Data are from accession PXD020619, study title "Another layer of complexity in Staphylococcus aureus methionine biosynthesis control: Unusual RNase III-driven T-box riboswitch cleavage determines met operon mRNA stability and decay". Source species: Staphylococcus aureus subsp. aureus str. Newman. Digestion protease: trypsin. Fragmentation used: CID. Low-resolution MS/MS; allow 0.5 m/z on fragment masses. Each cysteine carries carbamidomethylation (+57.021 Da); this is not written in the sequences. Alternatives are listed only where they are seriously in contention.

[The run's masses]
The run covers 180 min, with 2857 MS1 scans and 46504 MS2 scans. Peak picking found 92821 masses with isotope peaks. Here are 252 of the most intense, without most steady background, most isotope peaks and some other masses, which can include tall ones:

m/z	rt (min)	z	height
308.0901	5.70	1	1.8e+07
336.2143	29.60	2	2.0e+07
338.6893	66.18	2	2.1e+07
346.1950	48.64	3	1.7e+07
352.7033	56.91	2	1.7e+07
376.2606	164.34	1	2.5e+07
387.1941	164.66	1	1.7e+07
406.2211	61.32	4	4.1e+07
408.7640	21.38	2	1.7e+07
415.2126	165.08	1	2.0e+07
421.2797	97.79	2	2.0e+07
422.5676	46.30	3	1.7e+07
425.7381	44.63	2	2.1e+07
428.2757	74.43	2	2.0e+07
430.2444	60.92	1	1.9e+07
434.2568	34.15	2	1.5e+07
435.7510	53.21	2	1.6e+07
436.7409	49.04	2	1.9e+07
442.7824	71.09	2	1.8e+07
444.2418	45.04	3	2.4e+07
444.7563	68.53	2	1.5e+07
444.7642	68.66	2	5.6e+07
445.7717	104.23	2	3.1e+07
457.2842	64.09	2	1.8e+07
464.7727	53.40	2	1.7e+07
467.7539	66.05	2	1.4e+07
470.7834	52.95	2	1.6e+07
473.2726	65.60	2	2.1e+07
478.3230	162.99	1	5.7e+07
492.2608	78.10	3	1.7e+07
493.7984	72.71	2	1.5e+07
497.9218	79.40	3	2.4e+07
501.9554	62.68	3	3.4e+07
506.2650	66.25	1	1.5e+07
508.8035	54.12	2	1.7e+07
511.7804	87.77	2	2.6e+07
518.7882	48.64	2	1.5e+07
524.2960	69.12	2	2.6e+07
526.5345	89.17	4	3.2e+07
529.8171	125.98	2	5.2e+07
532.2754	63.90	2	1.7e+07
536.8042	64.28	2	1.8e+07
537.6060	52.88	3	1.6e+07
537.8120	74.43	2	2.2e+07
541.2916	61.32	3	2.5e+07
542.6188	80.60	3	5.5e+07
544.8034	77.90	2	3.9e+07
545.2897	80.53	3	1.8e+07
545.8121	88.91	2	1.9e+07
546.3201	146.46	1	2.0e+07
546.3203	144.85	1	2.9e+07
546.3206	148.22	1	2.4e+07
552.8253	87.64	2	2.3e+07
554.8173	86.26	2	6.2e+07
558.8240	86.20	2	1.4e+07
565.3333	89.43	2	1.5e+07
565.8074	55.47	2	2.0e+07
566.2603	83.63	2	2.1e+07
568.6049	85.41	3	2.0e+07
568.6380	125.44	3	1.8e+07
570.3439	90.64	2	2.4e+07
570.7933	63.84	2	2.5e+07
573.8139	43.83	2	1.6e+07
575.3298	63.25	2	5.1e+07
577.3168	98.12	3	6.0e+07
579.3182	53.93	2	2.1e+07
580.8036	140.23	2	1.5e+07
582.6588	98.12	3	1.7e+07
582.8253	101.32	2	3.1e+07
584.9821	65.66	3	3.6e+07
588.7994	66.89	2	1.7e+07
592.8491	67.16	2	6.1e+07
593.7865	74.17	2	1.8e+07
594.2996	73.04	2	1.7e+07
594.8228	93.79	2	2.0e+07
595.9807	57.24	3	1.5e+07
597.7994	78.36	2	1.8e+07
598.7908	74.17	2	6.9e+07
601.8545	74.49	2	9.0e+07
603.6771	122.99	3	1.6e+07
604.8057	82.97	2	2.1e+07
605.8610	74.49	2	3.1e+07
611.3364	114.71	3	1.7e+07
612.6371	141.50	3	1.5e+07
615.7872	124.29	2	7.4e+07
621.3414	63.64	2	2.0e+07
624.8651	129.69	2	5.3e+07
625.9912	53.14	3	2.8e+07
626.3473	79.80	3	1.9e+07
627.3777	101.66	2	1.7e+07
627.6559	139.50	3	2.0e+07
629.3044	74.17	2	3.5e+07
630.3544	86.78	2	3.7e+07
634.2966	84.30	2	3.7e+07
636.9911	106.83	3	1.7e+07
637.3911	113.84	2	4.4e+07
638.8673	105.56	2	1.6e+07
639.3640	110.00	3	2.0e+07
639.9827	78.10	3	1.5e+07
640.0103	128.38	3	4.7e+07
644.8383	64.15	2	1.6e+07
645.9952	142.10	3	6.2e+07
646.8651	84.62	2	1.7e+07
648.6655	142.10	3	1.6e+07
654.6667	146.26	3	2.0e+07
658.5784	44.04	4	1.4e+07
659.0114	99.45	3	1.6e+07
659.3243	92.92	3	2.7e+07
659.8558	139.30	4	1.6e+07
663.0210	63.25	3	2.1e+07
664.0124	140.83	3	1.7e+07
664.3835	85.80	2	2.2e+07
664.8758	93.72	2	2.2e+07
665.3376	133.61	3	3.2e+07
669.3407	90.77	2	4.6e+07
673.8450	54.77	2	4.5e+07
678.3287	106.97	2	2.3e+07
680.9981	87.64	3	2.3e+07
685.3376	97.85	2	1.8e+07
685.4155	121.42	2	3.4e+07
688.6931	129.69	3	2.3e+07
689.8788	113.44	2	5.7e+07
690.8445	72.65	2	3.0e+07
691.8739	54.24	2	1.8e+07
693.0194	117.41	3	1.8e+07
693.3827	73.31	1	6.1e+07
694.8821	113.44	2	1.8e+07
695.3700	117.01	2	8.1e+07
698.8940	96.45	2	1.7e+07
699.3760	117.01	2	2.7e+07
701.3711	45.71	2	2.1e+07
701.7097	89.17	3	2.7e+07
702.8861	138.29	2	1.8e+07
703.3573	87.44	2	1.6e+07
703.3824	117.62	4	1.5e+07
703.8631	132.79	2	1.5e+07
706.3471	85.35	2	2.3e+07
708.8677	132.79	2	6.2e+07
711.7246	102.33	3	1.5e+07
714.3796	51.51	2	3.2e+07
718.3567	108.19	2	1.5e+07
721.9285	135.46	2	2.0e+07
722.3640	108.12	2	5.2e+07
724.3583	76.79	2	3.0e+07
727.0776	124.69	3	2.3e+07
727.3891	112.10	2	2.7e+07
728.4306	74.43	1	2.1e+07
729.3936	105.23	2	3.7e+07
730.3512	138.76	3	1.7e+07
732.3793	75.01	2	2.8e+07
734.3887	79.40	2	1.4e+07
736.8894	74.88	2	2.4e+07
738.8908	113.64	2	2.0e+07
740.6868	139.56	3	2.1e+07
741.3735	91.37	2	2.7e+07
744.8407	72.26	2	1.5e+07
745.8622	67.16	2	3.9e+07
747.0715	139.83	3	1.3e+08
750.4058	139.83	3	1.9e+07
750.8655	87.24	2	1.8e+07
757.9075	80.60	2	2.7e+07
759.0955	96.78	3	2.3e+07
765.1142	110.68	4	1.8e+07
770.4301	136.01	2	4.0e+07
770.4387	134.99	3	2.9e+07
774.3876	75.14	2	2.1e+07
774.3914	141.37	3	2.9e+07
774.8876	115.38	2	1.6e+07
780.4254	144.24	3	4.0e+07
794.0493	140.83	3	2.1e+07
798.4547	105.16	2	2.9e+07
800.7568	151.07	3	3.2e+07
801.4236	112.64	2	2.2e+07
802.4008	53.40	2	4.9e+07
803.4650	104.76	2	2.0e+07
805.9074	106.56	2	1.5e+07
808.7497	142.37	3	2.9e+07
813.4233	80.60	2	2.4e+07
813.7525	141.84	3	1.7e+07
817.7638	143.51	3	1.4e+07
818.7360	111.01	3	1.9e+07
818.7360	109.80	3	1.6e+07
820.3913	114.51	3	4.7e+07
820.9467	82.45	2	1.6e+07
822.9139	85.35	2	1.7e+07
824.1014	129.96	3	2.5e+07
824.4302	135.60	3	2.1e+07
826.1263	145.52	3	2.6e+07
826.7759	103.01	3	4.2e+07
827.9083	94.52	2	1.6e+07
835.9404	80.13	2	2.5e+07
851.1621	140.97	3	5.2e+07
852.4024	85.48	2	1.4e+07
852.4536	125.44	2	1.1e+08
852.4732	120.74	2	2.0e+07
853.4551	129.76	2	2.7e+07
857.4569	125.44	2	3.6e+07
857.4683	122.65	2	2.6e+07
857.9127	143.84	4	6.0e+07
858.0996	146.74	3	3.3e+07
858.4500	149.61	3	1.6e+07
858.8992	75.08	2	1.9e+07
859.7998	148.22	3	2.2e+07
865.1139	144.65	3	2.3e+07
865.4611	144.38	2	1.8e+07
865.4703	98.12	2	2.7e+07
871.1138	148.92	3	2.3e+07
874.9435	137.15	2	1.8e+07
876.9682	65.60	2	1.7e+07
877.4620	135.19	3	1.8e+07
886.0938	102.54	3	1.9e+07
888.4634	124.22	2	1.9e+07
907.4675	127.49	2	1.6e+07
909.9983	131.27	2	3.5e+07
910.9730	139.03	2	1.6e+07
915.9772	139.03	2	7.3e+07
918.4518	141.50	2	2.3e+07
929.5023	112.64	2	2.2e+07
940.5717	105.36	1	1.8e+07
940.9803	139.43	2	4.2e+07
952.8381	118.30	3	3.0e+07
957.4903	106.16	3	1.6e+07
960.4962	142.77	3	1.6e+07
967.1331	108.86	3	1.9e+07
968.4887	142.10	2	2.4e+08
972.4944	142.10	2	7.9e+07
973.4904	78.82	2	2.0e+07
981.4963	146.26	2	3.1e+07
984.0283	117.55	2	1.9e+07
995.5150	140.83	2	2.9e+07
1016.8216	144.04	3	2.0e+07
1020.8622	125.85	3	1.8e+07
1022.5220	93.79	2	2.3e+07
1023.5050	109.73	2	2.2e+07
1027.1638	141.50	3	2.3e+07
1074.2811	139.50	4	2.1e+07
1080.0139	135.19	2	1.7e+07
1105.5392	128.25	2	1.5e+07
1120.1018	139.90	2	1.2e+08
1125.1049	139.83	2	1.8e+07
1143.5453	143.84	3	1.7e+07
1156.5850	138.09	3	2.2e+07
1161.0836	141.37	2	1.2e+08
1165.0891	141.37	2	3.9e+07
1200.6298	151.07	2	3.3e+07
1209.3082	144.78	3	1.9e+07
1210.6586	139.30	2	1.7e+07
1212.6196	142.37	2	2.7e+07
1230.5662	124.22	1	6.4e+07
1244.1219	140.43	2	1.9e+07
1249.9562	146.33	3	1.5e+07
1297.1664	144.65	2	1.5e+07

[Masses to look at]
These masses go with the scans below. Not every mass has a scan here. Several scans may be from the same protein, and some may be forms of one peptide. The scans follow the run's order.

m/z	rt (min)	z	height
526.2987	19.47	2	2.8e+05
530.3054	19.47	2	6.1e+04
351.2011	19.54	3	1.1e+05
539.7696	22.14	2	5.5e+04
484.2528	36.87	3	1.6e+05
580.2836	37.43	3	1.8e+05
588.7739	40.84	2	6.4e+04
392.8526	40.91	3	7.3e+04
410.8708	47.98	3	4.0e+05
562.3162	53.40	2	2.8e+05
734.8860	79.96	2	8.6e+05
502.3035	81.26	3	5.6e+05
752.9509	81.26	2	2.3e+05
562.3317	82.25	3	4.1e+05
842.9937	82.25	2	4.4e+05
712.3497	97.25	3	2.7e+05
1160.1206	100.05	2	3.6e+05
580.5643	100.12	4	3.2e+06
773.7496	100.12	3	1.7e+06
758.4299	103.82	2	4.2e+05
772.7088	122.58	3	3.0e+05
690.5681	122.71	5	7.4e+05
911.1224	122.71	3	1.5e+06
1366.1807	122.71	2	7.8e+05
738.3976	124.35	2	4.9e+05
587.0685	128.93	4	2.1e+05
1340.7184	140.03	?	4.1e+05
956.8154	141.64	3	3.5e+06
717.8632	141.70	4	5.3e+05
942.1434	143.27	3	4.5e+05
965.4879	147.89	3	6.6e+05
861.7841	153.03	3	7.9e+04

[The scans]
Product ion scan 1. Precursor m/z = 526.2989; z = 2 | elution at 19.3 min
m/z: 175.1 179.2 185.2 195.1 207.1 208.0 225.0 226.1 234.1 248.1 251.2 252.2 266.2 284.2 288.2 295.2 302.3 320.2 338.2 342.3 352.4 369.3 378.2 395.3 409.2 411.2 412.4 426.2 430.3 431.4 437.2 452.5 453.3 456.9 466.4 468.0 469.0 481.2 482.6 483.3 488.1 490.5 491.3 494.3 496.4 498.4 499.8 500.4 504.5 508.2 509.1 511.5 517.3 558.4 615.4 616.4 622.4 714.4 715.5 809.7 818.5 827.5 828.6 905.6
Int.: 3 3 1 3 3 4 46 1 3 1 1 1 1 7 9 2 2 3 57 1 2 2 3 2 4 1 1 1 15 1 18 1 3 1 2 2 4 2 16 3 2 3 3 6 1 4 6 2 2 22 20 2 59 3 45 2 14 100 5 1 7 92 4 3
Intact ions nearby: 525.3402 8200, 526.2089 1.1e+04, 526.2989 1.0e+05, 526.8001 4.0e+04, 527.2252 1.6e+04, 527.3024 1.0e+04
Ion assignments: 234.1 [y2], 430.3 [y4], 558.4 [y5], 615.4 [y6], 714.4 [y7], 827.5 [y8], 482.6 [y9++], 225.0 [b2], 338.2 [b3], 437.2 [b4], 494.3 [b5], 622.4 [b6], 818.5 [b8], 905.6 [b9], 207.1 [b2-H2O], 320.2 [b3-H2O], 409.2 [a4], 466.4 [a5], 517.3 [precursor-H2O++], 431.4 [y4 M+1], 616.4 [y6 M+1], 715.5 [y7 M+1], 828.6 [y8 M+1]
Suggested sequence: SHIVGQPVSK
Reliability: 99%
Could also be: none found
Source protein: Bifunctional protein FolD (folD, A6QFS2)

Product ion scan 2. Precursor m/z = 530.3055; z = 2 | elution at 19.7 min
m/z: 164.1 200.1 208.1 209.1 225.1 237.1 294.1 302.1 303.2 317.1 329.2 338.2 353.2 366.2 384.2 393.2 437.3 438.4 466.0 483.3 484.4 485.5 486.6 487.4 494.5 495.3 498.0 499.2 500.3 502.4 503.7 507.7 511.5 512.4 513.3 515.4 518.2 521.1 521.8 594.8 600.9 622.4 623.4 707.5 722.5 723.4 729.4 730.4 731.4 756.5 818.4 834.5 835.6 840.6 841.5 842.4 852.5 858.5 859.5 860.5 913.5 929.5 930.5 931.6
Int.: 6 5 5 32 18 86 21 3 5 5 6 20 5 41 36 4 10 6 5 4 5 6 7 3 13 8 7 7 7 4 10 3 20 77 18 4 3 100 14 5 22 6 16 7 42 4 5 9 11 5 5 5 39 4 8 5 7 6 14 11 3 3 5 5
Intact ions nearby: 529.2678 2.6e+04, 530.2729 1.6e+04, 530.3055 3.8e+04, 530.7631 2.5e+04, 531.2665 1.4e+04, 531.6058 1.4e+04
Relative to scan 1, the neutral mass is about 8.01 Da heavier. Recurring here: that scan's b2, b3, b4, b5 and b6. Shifted by that mass: that scan's y4 to 438.4, y6 to 623.4, y7 to 722.5, y8 to 835.6.
Ion assignments: 438.4 [y4], 623.4 [y6], 722.5 [y7], 835.6 [y8], 225.1 [b2], 338.2 [b3], 437.3 [b4], 494.5 [b5], 622.4 [b6], 521.1 [precursor-H2O++], 723.4 [y7 M+1]
Suggested sequence: SHIVGQPVSK[+8.0142]
Reliability: 99%
Could also be: none found
Source protein: Bifunctional protein FolD (folD, A6QFS2)

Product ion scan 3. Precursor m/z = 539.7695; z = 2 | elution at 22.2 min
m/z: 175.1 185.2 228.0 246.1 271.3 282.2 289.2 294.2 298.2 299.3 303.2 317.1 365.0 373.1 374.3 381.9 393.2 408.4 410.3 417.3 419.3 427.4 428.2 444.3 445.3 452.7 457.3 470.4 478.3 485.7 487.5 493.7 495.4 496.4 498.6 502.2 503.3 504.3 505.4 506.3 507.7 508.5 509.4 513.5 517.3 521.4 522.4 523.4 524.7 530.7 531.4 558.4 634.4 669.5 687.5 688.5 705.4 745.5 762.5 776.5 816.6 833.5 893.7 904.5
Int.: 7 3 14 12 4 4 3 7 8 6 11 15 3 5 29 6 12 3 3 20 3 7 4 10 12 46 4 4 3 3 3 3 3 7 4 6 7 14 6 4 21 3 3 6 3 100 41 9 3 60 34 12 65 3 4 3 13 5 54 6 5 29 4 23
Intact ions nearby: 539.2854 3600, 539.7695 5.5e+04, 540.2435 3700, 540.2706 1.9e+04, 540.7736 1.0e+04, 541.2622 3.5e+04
Ion assignments: 303.2 [y2], 374.3 [y3], 521.4 [y4], 634.4 [y5], 762.5 [y6], 833.5 [y7], 452.7 [y8++], 246.1 [b3], 317.1 [b4], 445.3 [b5], 558.4 [b6], 705.4 [b7], 776.5 [b8], 503.3 [y4-H2O], 504.3 [y4-NH3], 745.5 [y6-NH3], 816.6 [y7-NH3], 427.4 [b5-H2O], 289.2 [a4], 417.3 [y7++ or a5], 904.5 [b9 or y8], 530.7 [precursor-H2O++], 505.4 [y4-NH3 M+1], 522.4 [y4 M+1]
Suggested sequence: SSAAQIM[+15.9949]AQR
Reliability: 99%
Could also be: none found
Source protein: Probable transglycosylase IsaA (isaA, A6QK59)

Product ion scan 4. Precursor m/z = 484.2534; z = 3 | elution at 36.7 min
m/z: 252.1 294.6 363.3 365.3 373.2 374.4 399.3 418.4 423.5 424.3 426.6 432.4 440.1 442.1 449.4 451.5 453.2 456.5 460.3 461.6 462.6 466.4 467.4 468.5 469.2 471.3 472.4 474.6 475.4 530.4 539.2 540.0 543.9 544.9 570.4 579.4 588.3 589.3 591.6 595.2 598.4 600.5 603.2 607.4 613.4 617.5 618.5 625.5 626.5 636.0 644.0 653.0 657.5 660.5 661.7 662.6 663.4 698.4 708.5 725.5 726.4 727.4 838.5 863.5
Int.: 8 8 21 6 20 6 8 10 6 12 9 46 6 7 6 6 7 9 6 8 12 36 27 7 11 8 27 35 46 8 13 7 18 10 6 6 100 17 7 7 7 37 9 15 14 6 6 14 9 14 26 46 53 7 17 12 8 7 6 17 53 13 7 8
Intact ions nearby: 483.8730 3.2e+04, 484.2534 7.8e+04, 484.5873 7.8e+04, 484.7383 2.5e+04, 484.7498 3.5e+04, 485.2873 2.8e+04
Ion assignments: 363.3 [y3], 588.3 [y5], 725.5 [y6], 838.5 [y7], 543.9 [y9++], 600.5 [y10++], 657.5 [y11++], 252.1 [b2], 365.3 [b3], 466.4 [b4], 613.4 [b5], 726.4 [b6], 863.5 [b7], 432.4 [b7++], 653.0 [b11++], 570.4 [y5-H2O], 644.0 [b11-H2O++], 589.3 [y5 M+1], 727.4 [b6 M+1]
Suggested sequence: HNITFIHPQSEK
Reliability: 99%
Could also be: none found
Source protein: isochorismate synthase (NWMN_0912, A0A0H3KFK7)

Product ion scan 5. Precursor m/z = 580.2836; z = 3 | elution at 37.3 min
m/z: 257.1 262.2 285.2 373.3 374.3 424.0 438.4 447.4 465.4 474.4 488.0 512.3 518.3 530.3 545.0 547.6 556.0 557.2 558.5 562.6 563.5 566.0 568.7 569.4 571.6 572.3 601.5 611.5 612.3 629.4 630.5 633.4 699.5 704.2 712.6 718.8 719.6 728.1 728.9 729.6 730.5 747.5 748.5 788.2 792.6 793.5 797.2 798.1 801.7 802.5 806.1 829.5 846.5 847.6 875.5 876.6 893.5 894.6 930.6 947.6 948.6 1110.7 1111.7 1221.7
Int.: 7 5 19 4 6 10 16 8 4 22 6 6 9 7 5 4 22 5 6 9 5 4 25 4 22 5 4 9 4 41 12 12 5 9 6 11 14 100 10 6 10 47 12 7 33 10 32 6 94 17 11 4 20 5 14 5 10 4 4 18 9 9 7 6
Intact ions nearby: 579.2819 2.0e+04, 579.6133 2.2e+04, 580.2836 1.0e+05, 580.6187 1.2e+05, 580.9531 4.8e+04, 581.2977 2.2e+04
Ion assignments: 262.2 [y2], 518.3 [y4], 633.4 [y5], 747.5 [y6], 374.3 [y6++], 846.5 [y7], 424.0 [y7++], 947.6 [y8], 474.4 [y8++], 1110.7 [y9], 556.0 [y9++], 699.5 [y12++], 728.1 [y13++], 801.7 [y14++], 285.2 [b2], 530.3 [b5], 629.4 [b6], 792.6 [b7], 893.5 [b8], 447.4 [b8++], 1221.7 [b11], 797.2 [b14++], 373.3 [y3-NH3], 829.5 [y7-NH3], 930.6 [y8-NH3], 465.4 [y8-H2O++], 512.3 [b5-H2O], 875.5 [b8-H2O], 438.4 [b8-H2O++], 545.0 [b10-H2O++], 257.1 [a2], 611.5 [b11++ or b6-H2O], 630.5 [b6 M+1], 748.5 [y6 M+1], 793.5 [b7 M+1], 847.6 [y7 M+1], 876.6 [b8-H2O M+1], 894.6 [b8 M+1], 948.6 [y8 M+1], 1111.7 [y9 M+1]
Suggested sequence: HFGSTVYTVNDKQDK
Reliability: 99%
Could also be: none found
Source protein: Uncharacterized protein (NWMN_2434, A0A0H3KAH3)

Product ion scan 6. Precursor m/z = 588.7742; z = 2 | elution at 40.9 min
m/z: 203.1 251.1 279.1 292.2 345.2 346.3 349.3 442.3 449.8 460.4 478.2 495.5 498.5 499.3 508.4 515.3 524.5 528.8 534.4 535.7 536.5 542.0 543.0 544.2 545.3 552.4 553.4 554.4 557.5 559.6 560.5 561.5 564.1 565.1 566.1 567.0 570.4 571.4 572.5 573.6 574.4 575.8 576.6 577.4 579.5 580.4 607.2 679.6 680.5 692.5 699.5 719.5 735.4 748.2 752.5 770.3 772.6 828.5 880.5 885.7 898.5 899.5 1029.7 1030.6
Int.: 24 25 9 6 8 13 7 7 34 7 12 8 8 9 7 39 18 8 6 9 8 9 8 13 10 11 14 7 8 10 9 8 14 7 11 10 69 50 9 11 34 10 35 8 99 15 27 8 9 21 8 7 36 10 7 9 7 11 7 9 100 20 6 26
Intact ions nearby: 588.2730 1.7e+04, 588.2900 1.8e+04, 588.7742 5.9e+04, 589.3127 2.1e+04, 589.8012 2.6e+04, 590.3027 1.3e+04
Ion assignments: 349.3 [y3], 478.2 [y4], 607.2 [y5], 735.4 [y6], 898.5 [y7], 449.8 [y7++], 515.3 [y8++], 279.1 [b2], 442.3 [b3], 570.4 [b4], 699.5 [b5], 828.5 [b6], 1030.6 [b8], 460.4 [y4-H2O], 880.5 [y7-H2O], 552.4 [b4-H2O], 553.4 [b4-NH3], 579.5 [precursor-H2O++], 554.4 [b4-NH3 M+1]
Suggested sequence: FMYKEEAMK
Reliability: 99%
Could also be: none found
Source protein: Uncharacterized protein (NWMN_2434, A0A0H3KAH3)

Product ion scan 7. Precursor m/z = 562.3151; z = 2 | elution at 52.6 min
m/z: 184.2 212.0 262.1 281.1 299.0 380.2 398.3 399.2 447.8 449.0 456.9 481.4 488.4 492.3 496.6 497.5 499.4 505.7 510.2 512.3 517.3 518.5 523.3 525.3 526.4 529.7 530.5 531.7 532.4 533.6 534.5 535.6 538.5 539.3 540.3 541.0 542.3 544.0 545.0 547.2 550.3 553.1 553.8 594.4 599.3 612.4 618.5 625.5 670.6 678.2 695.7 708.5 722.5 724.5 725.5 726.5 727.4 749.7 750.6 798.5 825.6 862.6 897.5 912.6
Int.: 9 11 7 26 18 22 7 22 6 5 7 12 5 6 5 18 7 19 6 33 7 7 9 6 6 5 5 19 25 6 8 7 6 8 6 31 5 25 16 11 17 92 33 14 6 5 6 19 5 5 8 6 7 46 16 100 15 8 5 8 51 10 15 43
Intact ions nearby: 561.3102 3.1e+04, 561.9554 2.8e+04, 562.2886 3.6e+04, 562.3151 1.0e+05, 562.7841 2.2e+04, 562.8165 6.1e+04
Ion assignments: 262.1 [y2], 399.2 [y3], 512.3 [y4], 625.5 [y5], 726.5 [y6], 825.6 [y7], 912.6 [y8], 456.9 [y8++], 492.3 [y9++], 212.0 [b2], 299.0 [b3], 398.3 [b4], 499.4 [b5], 612.4 [b6], 725.5 [b7], 862.6 [b8], 281.1 [b3-H2O], 380.2 [b4-H2O], 481.4 [b5-H2O], 594.4 [b6-H2O], 184.2 [a2], 553.1 [precursor-H2O++], 727.4 [y6 M+1]
Suggested sequence: [+26.0157]-NASVTILHSR
Reliability: 85%
Could also be: none found
Source protein: Bifunctional protein FolD (folD, A6QFS2)

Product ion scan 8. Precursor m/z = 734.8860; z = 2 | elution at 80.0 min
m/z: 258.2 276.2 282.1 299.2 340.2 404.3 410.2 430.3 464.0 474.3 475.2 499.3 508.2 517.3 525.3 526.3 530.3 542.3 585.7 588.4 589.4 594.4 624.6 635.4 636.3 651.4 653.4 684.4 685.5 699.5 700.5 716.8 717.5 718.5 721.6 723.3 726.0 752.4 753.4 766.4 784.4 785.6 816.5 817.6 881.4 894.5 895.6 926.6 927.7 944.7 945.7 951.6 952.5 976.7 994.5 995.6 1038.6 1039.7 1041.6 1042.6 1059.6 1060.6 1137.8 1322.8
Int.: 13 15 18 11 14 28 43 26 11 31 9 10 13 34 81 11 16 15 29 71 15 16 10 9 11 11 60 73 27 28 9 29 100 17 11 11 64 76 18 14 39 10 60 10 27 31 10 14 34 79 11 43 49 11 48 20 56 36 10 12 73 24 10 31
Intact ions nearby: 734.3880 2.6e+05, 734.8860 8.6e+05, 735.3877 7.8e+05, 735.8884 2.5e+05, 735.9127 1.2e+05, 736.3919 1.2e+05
Ion assignments: 276.2 [y2], 404.3 [y3], 517.3 [y4], 588.4 [y5], 717.5 [y6], 816.5 [y7], 944.7 [y8], 1059.6 [y9], 530.3 [y9++], 594.4 [y10++], 282.1 [b3], 410.2 [b4], 525.3 [b5], 653.4 [b6], 752.4 [b7], 881.4 [b8], 952.5 [b9], 1322.8 [b12], 258.2 [y2-H2O], 499.3 [y4-H2O], 926.6 [y8-H2O], 464.0 [y8-H2O++], 1041.6 [y9-H2O], 1042.6 [y9-NH3], 508.2 [b5-NH3], 636.3 [b6-NH3], 726.0 [precursor-H2O++], 526.3 [b5 M+1], 589.4 [y5 M+1], 718.5 [y6 M+1], 753.4 [b7 M+1], 817.6 [y7 M+1], 945.7 [y8 M+1], 1060.6 [y9 M+1]
Suggested sequence: [-17.0265]-QGLQDQVEALKEK
Reliability: 99%
Could also be: none found
Source protein: Bifunctional protein FolD (folD, A6QFS2)

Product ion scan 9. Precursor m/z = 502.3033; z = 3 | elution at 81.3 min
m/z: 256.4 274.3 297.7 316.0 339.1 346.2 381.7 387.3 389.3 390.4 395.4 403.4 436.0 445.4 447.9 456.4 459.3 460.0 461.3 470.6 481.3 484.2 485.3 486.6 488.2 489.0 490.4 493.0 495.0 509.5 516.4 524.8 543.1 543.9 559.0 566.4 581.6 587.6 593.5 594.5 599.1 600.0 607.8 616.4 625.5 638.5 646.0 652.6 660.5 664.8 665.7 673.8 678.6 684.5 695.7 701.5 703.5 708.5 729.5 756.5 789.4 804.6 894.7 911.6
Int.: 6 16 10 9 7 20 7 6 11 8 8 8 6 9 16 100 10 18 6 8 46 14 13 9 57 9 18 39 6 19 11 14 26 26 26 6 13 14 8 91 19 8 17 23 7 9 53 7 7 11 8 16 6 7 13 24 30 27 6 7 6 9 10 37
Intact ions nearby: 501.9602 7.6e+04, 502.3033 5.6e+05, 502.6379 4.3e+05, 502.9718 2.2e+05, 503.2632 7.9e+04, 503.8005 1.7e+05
Ion assignments: 274.3 [y2], 389.3 [y3], 587.6 [y5], 701.5 [y6], 911.6 [y8], 456.4 [y8++], 625.5 [y11++], 481.3 [b4], 594.5 [b5], 297.7 [b5++], 804.6 [b7], 460.0 [b8++], 509.5 [b9++], 559.0 [b10++], 616.4 [b11++ or y11-H2O++]
Suggested sequence: RVPQIPLNVVDVR
Reliability: 99%
Could also be: none found
Source protein: Oxidoreductase family protein (NWMN_0321, A0A0H3K658)

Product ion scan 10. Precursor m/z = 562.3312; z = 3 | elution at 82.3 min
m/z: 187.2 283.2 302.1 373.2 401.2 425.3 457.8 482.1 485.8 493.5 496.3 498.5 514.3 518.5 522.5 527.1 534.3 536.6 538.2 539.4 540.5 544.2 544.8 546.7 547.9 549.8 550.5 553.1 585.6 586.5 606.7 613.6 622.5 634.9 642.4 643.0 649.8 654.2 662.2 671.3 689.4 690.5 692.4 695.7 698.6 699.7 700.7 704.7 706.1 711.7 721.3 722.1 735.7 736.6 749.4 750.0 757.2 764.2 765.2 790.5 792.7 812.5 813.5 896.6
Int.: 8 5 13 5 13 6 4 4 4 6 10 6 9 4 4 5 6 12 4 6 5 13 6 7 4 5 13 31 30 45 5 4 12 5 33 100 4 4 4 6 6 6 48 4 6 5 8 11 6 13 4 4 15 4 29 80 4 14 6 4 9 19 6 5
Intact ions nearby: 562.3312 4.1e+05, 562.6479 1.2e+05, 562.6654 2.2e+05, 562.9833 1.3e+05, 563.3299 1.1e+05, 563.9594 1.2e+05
Ion assignments: 622.5 [y6], 493.5 [y10++], 586.5 [y12++], 643.0 [y13++], 692.4 [y14++], 750.0 [y15++], 187.2 [b2], 302.1 [b3], 401.2 [b4], 514.3 [b5], 496.3 [b5-H2O]
Suggested sequence: DADVIVSAVGK[+8.0142]PGLVTK[+8.0142]
Reliability: 99%
Could also be: none found
Source protein: Bifunctional protein FolD (folD, A6QFS2)

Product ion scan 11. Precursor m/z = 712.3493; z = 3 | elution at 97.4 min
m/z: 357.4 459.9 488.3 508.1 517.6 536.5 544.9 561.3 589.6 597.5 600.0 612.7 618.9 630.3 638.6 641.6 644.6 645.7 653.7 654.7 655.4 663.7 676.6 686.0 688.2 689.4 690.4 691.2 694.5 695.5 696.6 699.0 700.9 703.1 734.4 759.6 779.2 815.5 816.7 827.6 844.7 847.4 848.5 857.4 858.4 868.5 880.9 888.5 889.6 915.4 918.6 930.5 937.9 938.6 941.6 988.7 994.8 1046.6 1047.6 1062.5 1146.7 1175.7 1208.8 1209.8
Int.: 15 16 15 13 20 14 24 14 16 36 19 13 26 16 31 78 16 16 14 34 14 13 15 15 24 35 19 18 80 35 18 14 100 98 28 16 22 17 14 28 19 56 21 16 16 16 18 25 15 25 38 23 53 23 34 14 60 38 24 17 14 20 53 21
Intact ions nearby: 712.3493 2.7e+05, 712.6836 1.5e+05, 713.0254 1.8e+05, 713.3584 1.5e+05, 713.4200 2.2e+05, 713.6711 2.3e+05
Ion assignments: 488.3 [y4], 827.6 [y7], 941.6 [y8], 544.9 [y9++], 644.6 [y11++], 700.9 [y12++], 734.4 [b5], 847.4 [b6], 918.6 [b7], 459.9 [b7++], 1046.6 [b8], 597.5 [b9++], 654.7 [b10++], 880.9 [b14++], 937.9 [b15++], 994.8 [b16++], 357.4 [y6++ or y3-NH3], 848.5 [b6 M+1], 1047.6 [b8 M+1]
Suggested sequence: RMEWMLAQFNNPQNNIK as its M+1 isotope
Reliability: 99%
Could also be: none found
Source protein: Dihydrofolate synthase/folylpolyglutamate synthase (folC, A0A0H3KD82)

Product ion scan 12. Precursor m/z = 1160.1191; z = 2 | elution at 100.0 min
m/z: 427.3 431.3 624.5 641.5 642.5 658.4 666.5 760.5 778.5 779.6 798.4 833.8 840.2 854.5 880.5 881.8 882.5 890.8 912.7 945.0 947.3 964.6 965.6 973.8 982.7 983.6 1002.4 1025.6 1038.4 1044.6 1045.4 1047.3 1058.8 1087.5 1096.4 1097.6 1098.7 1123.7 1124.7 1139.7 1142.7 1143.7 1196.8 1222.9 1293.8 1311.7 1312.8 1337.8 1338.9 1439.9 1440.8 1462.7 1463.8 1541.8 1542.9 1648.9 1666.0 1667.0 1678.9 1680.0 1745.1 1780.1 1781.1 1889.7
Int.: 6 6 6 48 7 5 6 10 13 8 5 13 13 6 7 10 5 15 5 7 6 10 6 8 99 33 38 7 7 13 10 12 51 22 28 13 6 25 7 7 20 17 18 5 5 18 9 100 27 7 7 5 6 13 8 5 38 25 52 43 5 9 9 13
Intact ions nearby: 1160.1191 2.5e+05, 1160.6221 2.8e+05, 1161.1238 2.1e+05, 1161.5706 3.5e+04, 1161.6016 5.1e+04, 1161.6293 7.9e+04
Ion assignments: 431.3 [y4], 641.5 [y6], 778.5 [y7], 1196.8 [y11], 1311.7 [y12], 1439.9 [y13], 1666.0 [y15], 833.8 [y15++], 1780.1 [y16], 890.8 [y16++], 947.3 [y17++], 1047.3 [y19++], 427.3 [b4], 880.5 [b8], 1123.7 [b10], 1222.9 [b11], 1337.8 [b12], 1541.8 [b14], 1678.9 [b15], 840.2 [b15++], 945.0 [b17++], 1002.4 [b18++], 1058.8 [b19++], 624.5 [y6-NH3], 760.5 [y7-H2O], 964.6 [y9-H2O], 1293.8 [y12-H2O], 1648.9 [y15-NH3], 982.7 [y9 or y18++], 642.5 [y6 M+1], 779.6 [y7 M+1], 1124.7 [b10 M+1], 1312.8 [y12 M+1], 1338.9 [b12 M+1], 1440.8 [y13 M+1], 1542.9 [b14 M+1], 1667.0 [y15 M+1], 1680.0 [b15 M+1], 1781.1 [y16 M+1]
Suggested sequence: ILEAINPEKDVDGFHPINIGK
Reliability: 99%
Could also be: none found
Source protein: Bifunctional protein FolD (folD, A6QFS2)

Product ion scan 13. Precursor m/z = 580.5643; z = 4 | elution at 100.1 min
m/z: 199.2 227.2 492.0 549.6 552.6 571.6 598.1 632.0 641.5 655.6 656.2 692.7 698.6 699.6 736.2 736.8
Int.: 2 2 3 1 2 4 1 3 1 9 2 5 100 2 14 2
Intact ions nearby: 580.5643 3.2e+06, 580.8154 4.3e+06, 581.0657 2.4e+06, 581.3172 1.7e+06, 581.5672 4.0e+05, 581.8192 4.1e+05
Ion assignments: 492.0 [y9++], 632.0 [y17+++], 655.6 [y18+++], 736.2 [y20+++], 227.2 [b2], 199.2 [a2]
Suggested sequence: ILEAINPEKDVDGFHPINIGK
Reliability: 90%
Could also be: none found
Source protein: Bifunctional protein FolD (folD, A6QFS2)

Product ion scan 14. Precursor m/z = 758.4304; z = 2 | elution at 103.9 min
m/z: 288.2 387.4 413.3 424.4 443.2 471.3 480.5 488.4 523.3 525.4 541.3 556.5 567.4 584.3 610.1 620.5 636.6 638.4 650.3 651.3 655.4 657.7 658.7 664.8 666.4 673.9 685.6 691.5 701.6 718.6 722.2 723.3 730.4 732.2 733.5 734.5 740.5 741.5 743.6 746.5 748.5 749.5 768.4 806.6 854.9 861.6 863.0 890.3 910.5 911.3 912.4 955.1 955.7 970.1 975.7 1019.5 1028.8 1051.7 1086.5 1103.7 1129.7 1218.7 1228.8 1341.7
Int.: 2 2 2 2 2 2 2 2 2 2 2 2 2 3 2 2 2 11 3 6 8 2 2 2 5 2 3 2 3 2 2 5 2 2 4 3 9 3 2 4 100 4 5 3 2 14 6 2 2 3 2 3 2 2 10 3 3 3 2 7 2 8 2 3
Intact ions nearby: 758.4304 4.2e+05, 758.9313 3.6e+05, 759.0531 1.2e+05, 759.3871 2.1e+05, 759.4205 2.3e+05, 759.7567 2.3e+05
Ion assignments: 288.2 [y2], 387.4 [y3], 488.4 [y4], 651.3 [y5], 748.5 [y6], 861.6 [y7], 975.7 [y8], 1103.7 [y9], 1218.7 [y10], 666.4 [y11++], 413.3 [b4], 655.4 [b6], 768.4 [b7], 1129.7 [b10], 1341.7 [b12], 471.3 [y4-NH3], 523.3 [b5-H2O], 638.4 [b6-NH3], 740.5 [a7]
Suggested sequence: LAIDQNIPYTVLR
Reliability: 50%
Could also be: IAIDQNIPYTVLR 50%
Mass alone cannot separate the I and L versions.
Source protein: Pyridine nucleotide-disulfide oxidoreductase (NWMN_0557, A0A0H3KB76)

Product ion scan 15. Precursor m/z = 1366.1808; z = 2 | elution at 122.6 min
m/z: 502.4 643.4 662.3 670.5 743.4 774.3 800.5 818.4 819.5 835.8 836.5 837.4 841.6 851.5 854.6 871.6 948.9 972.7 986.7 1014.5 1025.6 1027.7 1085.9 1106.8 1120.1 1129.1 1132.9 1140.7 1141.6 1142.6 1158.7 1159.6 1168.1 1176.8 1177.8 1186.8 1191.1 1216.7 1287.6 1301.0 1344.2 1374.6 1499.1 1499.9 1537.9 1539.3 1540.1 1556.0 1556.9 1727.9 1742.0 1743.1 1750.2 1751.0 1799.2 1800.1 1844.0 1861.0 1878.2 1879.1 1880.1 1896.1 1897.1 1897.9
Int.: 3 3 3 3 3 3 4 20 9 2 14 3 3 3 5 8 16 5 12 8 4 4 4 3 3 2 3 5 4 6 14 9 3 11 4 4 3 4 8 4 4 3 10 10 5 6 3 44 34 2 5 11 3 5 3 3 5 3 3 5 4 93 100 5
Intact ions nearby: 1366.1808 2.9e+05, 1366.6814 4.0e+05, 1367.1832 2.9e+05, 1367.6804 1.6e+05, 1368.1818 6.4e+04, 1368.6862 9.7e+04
Ion assignments: 502.4 [y5], 743.4 [y7], 986.7 [y9], 1186.8 [y11], 1499.1 [y14], 1556.0 [y15], 1742.0 [y16], 1896.1 [y18], 948.9 [y18++], 1014.5 [y19++], 1287.6 [y24++], 836.5 [b8], 1176.8 [b11], 1861.0 [b18], 854.6 [y8-NH3], 1537.9 [y15-H2O], 1878.2 [y18-H2O], 1879.1 [y18-NH3], 818.4 [b8-H2O], 1158.7 [b11-H2O], 1216.7 [b12-NH3], 1727.9 [b17-H2O], 1844.0 [b18-NH3], 837.4 [b8 M+1], 1177.8 [b11 M+1], 1499.9 [y14 M+1], 1556.9 [y15 M+1], 1880.1 [y18-NH3 M+1], 1897.1 [y18 M+1]
Suggested sequence: ASGLFQTMPGWGPTNTVDQQINAAVK
Reliability: 99%
Could also be: none found
Source protein: Probable transglycosylase IsaA (isaA, A6QK59)

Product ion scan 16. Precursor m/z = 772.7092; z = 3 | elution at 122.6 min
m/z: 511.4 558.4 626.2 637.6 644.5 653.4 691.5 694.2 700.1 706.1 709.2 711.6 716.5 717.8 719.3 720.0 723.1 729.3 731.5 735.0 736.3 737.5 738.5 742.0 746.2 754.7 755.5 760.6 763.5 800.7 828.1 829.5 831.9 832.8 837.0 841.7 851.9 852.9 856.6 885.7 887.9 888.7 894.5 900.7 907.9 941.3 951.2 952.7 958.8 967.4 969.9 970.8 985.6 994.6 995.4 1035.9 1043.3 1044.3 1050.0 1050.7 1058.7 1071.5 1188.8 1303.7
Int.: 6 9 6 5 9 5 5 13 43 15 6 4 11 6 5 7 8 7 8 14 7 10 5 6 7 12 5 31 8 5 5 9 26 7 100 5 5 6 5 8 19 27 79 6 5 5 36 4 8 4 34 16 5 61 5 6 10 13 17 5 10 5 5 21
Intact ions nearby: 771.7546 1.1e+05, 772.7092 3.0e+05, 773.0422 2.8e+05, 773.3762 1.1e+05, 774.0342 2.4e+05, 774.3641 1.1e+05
Ion assignments: 694.2 [y12++], 837.0 [y15++], 558.4 [y15+++], 894.5 [y16++], 951.2 [y17++], 994.6 [y18++], 1058.7 [y19++], 706.1 [y19+++], 735.0 [y20+++], 644.5 [b6], 1071.5 [b20++], 626.2 [b6-H2O], 1050.0 [y19-NH3++ or y19-H2O++]
Suggested sequence: LSQSLDPSTLFHLTDNEAGDR
Reliability: 99%
Could also be: none found
Source protein: isochorismate synthase (NWMN_0912, A0A0H3KFK7)

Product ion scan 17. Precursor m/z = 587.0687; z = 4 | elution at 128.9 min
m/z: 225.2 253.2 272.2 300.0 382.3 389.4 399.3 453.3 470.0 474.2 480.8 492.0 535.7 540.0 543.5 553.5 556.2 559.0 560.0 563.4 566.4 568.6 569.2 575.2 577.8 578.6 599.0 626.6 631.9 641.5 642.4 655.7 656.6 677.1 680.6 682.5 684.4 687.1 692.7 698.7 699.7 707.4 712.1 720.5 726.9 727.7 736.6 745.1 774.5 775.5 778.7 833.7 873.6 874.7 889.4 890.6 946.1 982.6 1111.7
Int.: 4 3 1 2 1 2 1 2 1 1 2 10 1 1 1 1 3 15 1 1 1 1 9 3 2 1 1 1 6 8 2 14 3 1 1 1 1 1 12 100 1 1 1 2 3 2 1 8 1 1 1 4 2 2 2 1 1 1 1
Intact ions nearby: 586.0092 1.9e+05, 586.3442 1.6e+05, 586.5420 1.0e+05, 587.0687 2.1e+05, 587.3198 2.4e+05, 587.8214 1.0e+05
Against scan 13, this peptide measures about 26.02 Da heavier. Shared peaks include that scan's y9++, y17+++ and y18+++. Shifted by that mass: scan 13's b2 to 253.2.
Ion assignments: 641.5 [y6], 492.0 [y9++], 720.5 [y13++], 833.7 [y15++], 556.2 [y15+++], 631.9 [y17+++], 655.7 [y18+++], 698.7 [y19+++], 253.2 [b2], 453.3 [b4], 575.2 [b10++], 569.2 [b15+++], 225.2 [a2], 692.7 [y19-H2O+++ or y19-NH3+++], 642.4 [y6 M+1]
Suggested sequence: [+26.0157]-ILEAINPEKDVDGFHPINIGK
Reliability: 85%
Could also be: none found
Source protein: Bifunctional protein FolD (folD, A6QFS2)

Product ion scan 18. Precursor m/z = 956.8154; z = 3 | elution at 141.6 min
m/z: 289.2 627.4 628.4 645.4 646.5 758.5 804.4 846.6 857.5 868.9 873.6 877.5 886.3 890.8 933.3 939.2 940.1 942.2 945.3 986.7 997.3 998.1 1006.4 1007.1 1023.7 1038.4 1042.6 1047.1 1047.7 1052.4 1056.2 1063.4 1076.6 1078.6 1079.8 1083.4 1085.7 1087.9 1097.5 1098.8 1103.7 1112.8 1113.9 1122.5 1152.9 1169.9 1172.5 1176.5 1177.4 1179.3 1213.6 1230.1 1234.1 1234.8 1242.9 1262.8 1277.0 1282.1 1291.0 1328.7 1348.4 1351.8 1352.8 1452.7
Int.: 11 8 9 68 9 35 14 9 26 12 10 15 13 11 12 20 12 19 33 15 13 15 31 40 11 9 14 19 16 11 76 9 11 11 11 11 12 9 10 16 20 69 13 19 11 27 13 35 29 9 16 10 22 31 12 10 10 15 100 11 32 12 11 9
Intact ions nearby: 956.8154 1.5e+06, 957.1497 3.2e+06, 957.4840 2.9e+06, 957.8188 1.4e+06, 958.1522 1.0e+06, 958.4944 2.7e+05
Ion assignments: 289.2 [y2], 645.4 [y5], 758.5 [y6], 857.5 [y7], 986.7 [y8], 945.3 [y16++], 1063.4 [y18++], 1351.8 [b12], 1452.7 [b13], 877.5 [b16++], 942.2 [b17++], 1006.4 [b18++], 1056.2 [b19++], 1112.8 [b20++], 1169.9 [b21++], 1234.1 [b22++], 1291.0 [b23++], 627.4 [y5-H2O], 628.4 [y5-NH3], 1328.7 [y11-NH3], 933.3 [b17-H2O++], 1047.1 [b19-H2O++], 1103.7 [b20-H2O++], 646.5 [y5 M+1], 1352.8 [b12 M+1]
Suggested sequence: IGMISEIVHLEETATEEEVLNELNR
Reliability: 99%
Could also be: none found
Source protein: Bifunctional protein FolD (folD, A6QFS2)

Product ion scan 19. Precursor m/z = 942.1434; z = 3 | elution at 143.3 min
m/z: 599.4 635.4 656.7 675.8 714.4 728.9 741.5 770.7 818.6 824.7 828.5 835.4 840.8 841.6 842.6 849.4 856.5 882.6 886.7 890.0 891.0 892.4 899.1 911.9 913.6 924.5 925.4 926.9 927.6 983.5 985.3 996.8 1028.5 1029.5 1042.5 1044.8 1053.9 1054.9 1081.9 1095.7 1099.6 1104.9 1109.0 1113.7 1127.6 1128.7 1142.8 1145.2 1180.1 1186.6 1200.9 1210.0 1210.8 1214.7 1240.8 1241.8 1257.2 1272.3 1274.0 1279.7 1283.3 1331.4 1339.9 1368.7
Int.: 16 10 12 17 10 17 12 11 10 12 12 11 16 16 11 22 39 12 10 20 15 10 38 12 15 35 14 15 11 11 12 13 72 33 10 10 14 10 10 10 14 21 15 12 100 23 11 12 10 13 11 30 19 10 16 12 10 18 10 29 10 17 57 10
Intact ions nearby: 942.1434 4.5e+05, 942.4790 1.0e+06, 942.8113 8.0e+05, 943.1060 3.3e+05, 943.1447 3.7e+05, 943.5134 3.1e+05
Ion assignments: 635.4 [y5], 913.6 [y7], 1028.5 [y8], 1127.6 [y9], 1240.8 [y10], 1368.7 [y11], 741.5 [y12++], 1113.7 [y19++], 599.4 [b5], 856.5 [b8], 1099.6 [b10], 1214.7 [b11], 728.9 [b13++], 849.4 [b15++], 899.1 [b16++], 1095.7 [b19++], 1145.2 [b20++], 1210.0 [b21++], 1283.3 [b22++], 1339.9 [b23++], 828.5 [a8], 1029.5 [y8 M+1], 1128.7 [y9 M+1], 1241.8 [y10 M+1]
Suggested sequence: KEEIVGSIENDEIQLVDDYVEFIK
Reliability: 99%
Could also be: none found
Source protein: Dihydrofolate synthase/folylpolyglutamate synthase (folC, A0A0H3KD82)

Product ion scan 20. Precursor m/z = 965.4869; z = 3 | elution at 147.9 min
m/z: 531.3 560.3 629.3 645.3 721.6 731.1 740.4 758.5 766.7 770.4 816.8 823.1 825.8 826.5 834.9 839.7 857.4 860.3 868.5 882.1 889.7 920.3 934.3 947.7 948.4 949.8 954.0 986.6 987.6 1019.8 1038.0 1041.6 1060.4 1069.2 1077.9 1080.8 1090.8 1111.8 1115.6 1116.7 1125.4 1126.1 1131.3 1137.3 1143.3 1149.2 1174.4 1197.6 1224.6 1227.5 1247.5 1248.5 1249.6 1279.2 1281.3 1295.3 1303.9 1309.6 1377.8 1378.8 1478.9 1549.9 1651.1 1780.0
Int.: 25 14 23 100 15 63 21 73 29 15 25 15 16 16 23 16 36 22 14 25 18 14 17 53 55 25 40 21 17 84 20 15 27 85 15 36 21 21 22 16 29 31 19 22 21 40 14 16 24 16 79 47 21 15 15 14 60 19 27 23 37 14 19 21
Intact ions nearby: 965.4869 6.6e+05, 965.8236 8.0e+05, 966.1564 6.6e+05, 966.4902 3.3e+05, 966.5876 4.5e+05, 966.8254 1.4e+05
Against scan 18, this peptide measures about 26.01 Da heavier. Shared peaks include that scan's y5, y6, y7 and y8. Shifted by that mass, divided by the ion's charge: that scan's b12 to 1377.8, b13 to 1478.9, b18++ to 1019.8, b19++ to 1069.2, b20++ to 1125.4.
Ion assignments: 531.3 [y4], 645.3 [y5], 758.5 [y6], 857.4 [y7], 986.6 [y8], 1115.6 [y9], 770.4 [b7], 560.3 [b10++], 1377.8 [b12], 1478.9 [b13], 1549.9 [b14], 825.8 [b15++], 1780.0 [b16], 1019.8 [b18++], 1069.2 [b19++], 1125.4 [b20++], 1247.5 [b22++], 1303.9 [b23++], 731.1 [b13-H2O++], 766.7 [b14-H2O++], 1227.5 [y21++ or y10-NH3], 987.6 [y8 M+1], 1116.7 [y9 M+1], 1378.8 [b12 M+1]
Suggested sequence: [+26.0157]-IGMISEIVHLEETATEEEVLNELNR
Reliability: 65%
Could also be: none found
Source protein: Bifunctional protein FolD (folD, A6QFS2), if the peptide is right

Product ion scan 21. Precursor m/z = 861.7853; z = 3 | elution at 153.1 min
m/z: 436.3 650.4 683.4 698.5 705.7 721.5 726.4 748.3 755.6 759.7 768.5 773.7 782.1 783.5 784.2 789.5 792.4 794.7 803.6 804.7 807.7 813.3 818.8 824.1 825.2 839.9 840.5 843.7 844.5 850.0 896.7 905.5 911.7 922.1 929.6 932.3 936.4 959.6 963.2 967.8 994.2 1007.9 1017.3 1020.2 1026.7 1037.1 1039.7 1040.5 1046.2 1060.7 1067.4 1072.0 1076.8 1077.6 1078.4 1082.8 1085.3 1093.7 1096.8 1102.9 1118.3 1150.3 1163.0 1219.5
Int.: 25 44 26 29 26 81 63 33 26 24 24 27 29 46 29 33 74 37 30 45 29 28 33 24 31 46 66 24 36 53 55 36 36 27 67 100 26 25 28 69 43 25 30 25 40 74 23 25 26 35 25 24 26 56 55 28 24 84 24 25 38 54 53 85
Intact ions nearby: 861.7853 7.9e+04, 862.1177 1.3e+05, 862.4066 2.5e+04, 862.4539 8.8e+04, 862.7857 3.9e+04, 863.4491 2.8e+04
Ion assignments: 436.3 [y4], 650.4 [y6], 721.5 [y7], 792.4 [y8], 905.5 [y9], 929.6 [y18++], 994.2 [y19++], 726.4 [b6], 936.4 [b8], 683.4 [b12++], 748.3 [b13++], 783.5 [b14++], 839.9 [b15++], 896.7 [b16++], 932.3 [b17++], 967.8 [b18++], 1017.3 [b19++], 1118.3 [b21++], 1219.5 [b23++]
Suggested sequence: [+26.0157]-TLLGWEPIATQEEAILAAVDSMAK
Reliability: 25%
Could also be: none found
Source protein: Oxidoreductase family protein (NWMN_0321, A0A0H3K658), if the peptide is right

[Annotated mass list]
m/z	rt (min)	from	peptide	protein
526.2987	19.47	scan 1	SHIVGQPVSK	folD
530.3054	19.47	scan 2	SHIVGQPVSK[+8.0142]	folD
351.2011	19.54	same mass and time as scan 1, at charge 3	SHIVGQPVSK	folD
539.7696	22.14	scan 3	SSAAQIM[+15.9949]AQR	isaA
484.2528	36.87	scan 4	HNITFIHPQSEK	isochorismate synthase (A0A0H3KFK7)
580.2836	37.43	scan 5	HFGSTVYTVNDKQDK	Uncharacterized protein (A0A0H3KAH3)
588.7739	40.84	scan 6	FMYKEEAMK	Uncharacterized protein (A0A0H3KAH3)
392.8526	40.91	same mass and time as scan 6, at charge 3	FMYKEEAMK	Uncharacterized protein (A0A0H3KAH3)
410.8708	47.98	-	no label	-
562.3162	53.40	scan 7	[+26.0157]-NASVTILHSR	folD
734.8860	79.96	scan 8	[-17.0265]-QGLQDQVEALKEK	folD
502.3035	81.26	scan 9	RVPQIPLNVVDVR	Oxidoreductase family protein (A0A0H3K658)
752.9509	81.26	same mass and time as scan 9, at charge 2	RVPQIPLNVVDVR	Oxidoreductase family protein (A0A0H3K658)
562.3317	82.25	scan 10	DADVIVSAVGK[+8.0142]PGLVTK[+8.0142]	folD
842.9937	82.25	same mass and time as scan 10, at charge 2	DADVIVSAVGK[+8.0142]PGLVTK[+8.0142]	folD
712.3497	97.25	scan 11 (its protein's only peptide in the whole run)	RMEWMLAQFNNPQNNIK as its M+1 isotope	folC (rests on one peptide)
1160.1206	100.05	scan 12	ILEAINPEKDVDGFHPINIGK	folD
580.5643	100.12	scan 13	ILEAINPEKDVDGFHPINIGK	folD
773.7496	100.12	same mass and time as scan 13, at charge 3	ILEAINPEKDVDGFHPINIGK	folD
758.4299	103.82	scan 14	LAIDQNIPYTVLR (I or L uncertain)	Pyridine nucleotide-disulfide oxidoreductase (A0A0H3KB76)
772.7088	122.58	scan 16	LSQSLDPSTLFHLTDNEAGDR	isochorismate synthase (A0A0H3KFK7)
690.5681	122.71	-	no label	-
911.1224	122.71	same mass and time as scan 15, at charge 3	ASGLFQTMPGWGPTNTVDQQINAAVK	isaA
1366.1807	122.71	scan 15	ASGLFQTMPGWGPTNTVDQQINAAVK	isaA
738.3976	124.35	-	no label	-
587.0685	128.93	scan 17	[+26.0157]-ILEAINPEKDVDGFHPINIGK	folD
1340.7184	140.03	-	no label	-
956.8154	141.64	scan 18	IGMISEIVHLEETATEEEVLNELNR	folD
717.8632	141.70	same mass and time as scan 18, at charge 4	IGMISEIVHLEETATEEEVLNELNR	folD
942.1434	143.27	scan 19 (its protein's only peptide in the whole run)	KEEIVGSIENDEIQLVDDYVEFIK	folC (rests on one peptide)
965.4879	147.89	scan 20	[+26.0157]-IGMISEIVHLEETATEEEVLNELNR (uncertain)	folD, if the peptide is right
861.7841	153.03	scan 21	[+26.0157]-TLLGWEPIATQEEAILAAVDSMAK (only a guess)	Oxidoreductase family protein (A0A0H3K658), if the peptide is right

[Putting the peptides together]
- Scans 1, 2, 7, 8, 10, 12, 13, 17 and 18: 6 peptides of Bifunctional protein FolD (folD, A6QFS2). These scans cover residues 17-29, 60-84, 109-129, 167-176, 182-191 and 201-217 of its 286 residues. Scan 20 may belong here too.
- Scans 3 and 15: 2 peptides of Probable transglycosylase IsaA (isaA, A6QK59). These scans cover residues 159-168 and 196-221 of its 233 residues.
- Scans 4 and 16: 2 peptides of isochorismate synthase (NWMN_0912, A0A0H3KFK7). These scans cover residues 31-51 and 91-102 of its 456 residues.
- Scans 5 and 6: 2 peptides of Uncharacterized protein (NWMN_2434, A0A0H3KAH3). These scans cover residues 46-54 and 83-97 of its 322 residues.
- Scans 11 and 19: 2 peptides of Dihydrofolate synthase/folylpolyglutamate synthase (folC, A0A0H3KD82). These scans cover residues 24-40 and 372-395 of its 423 residues.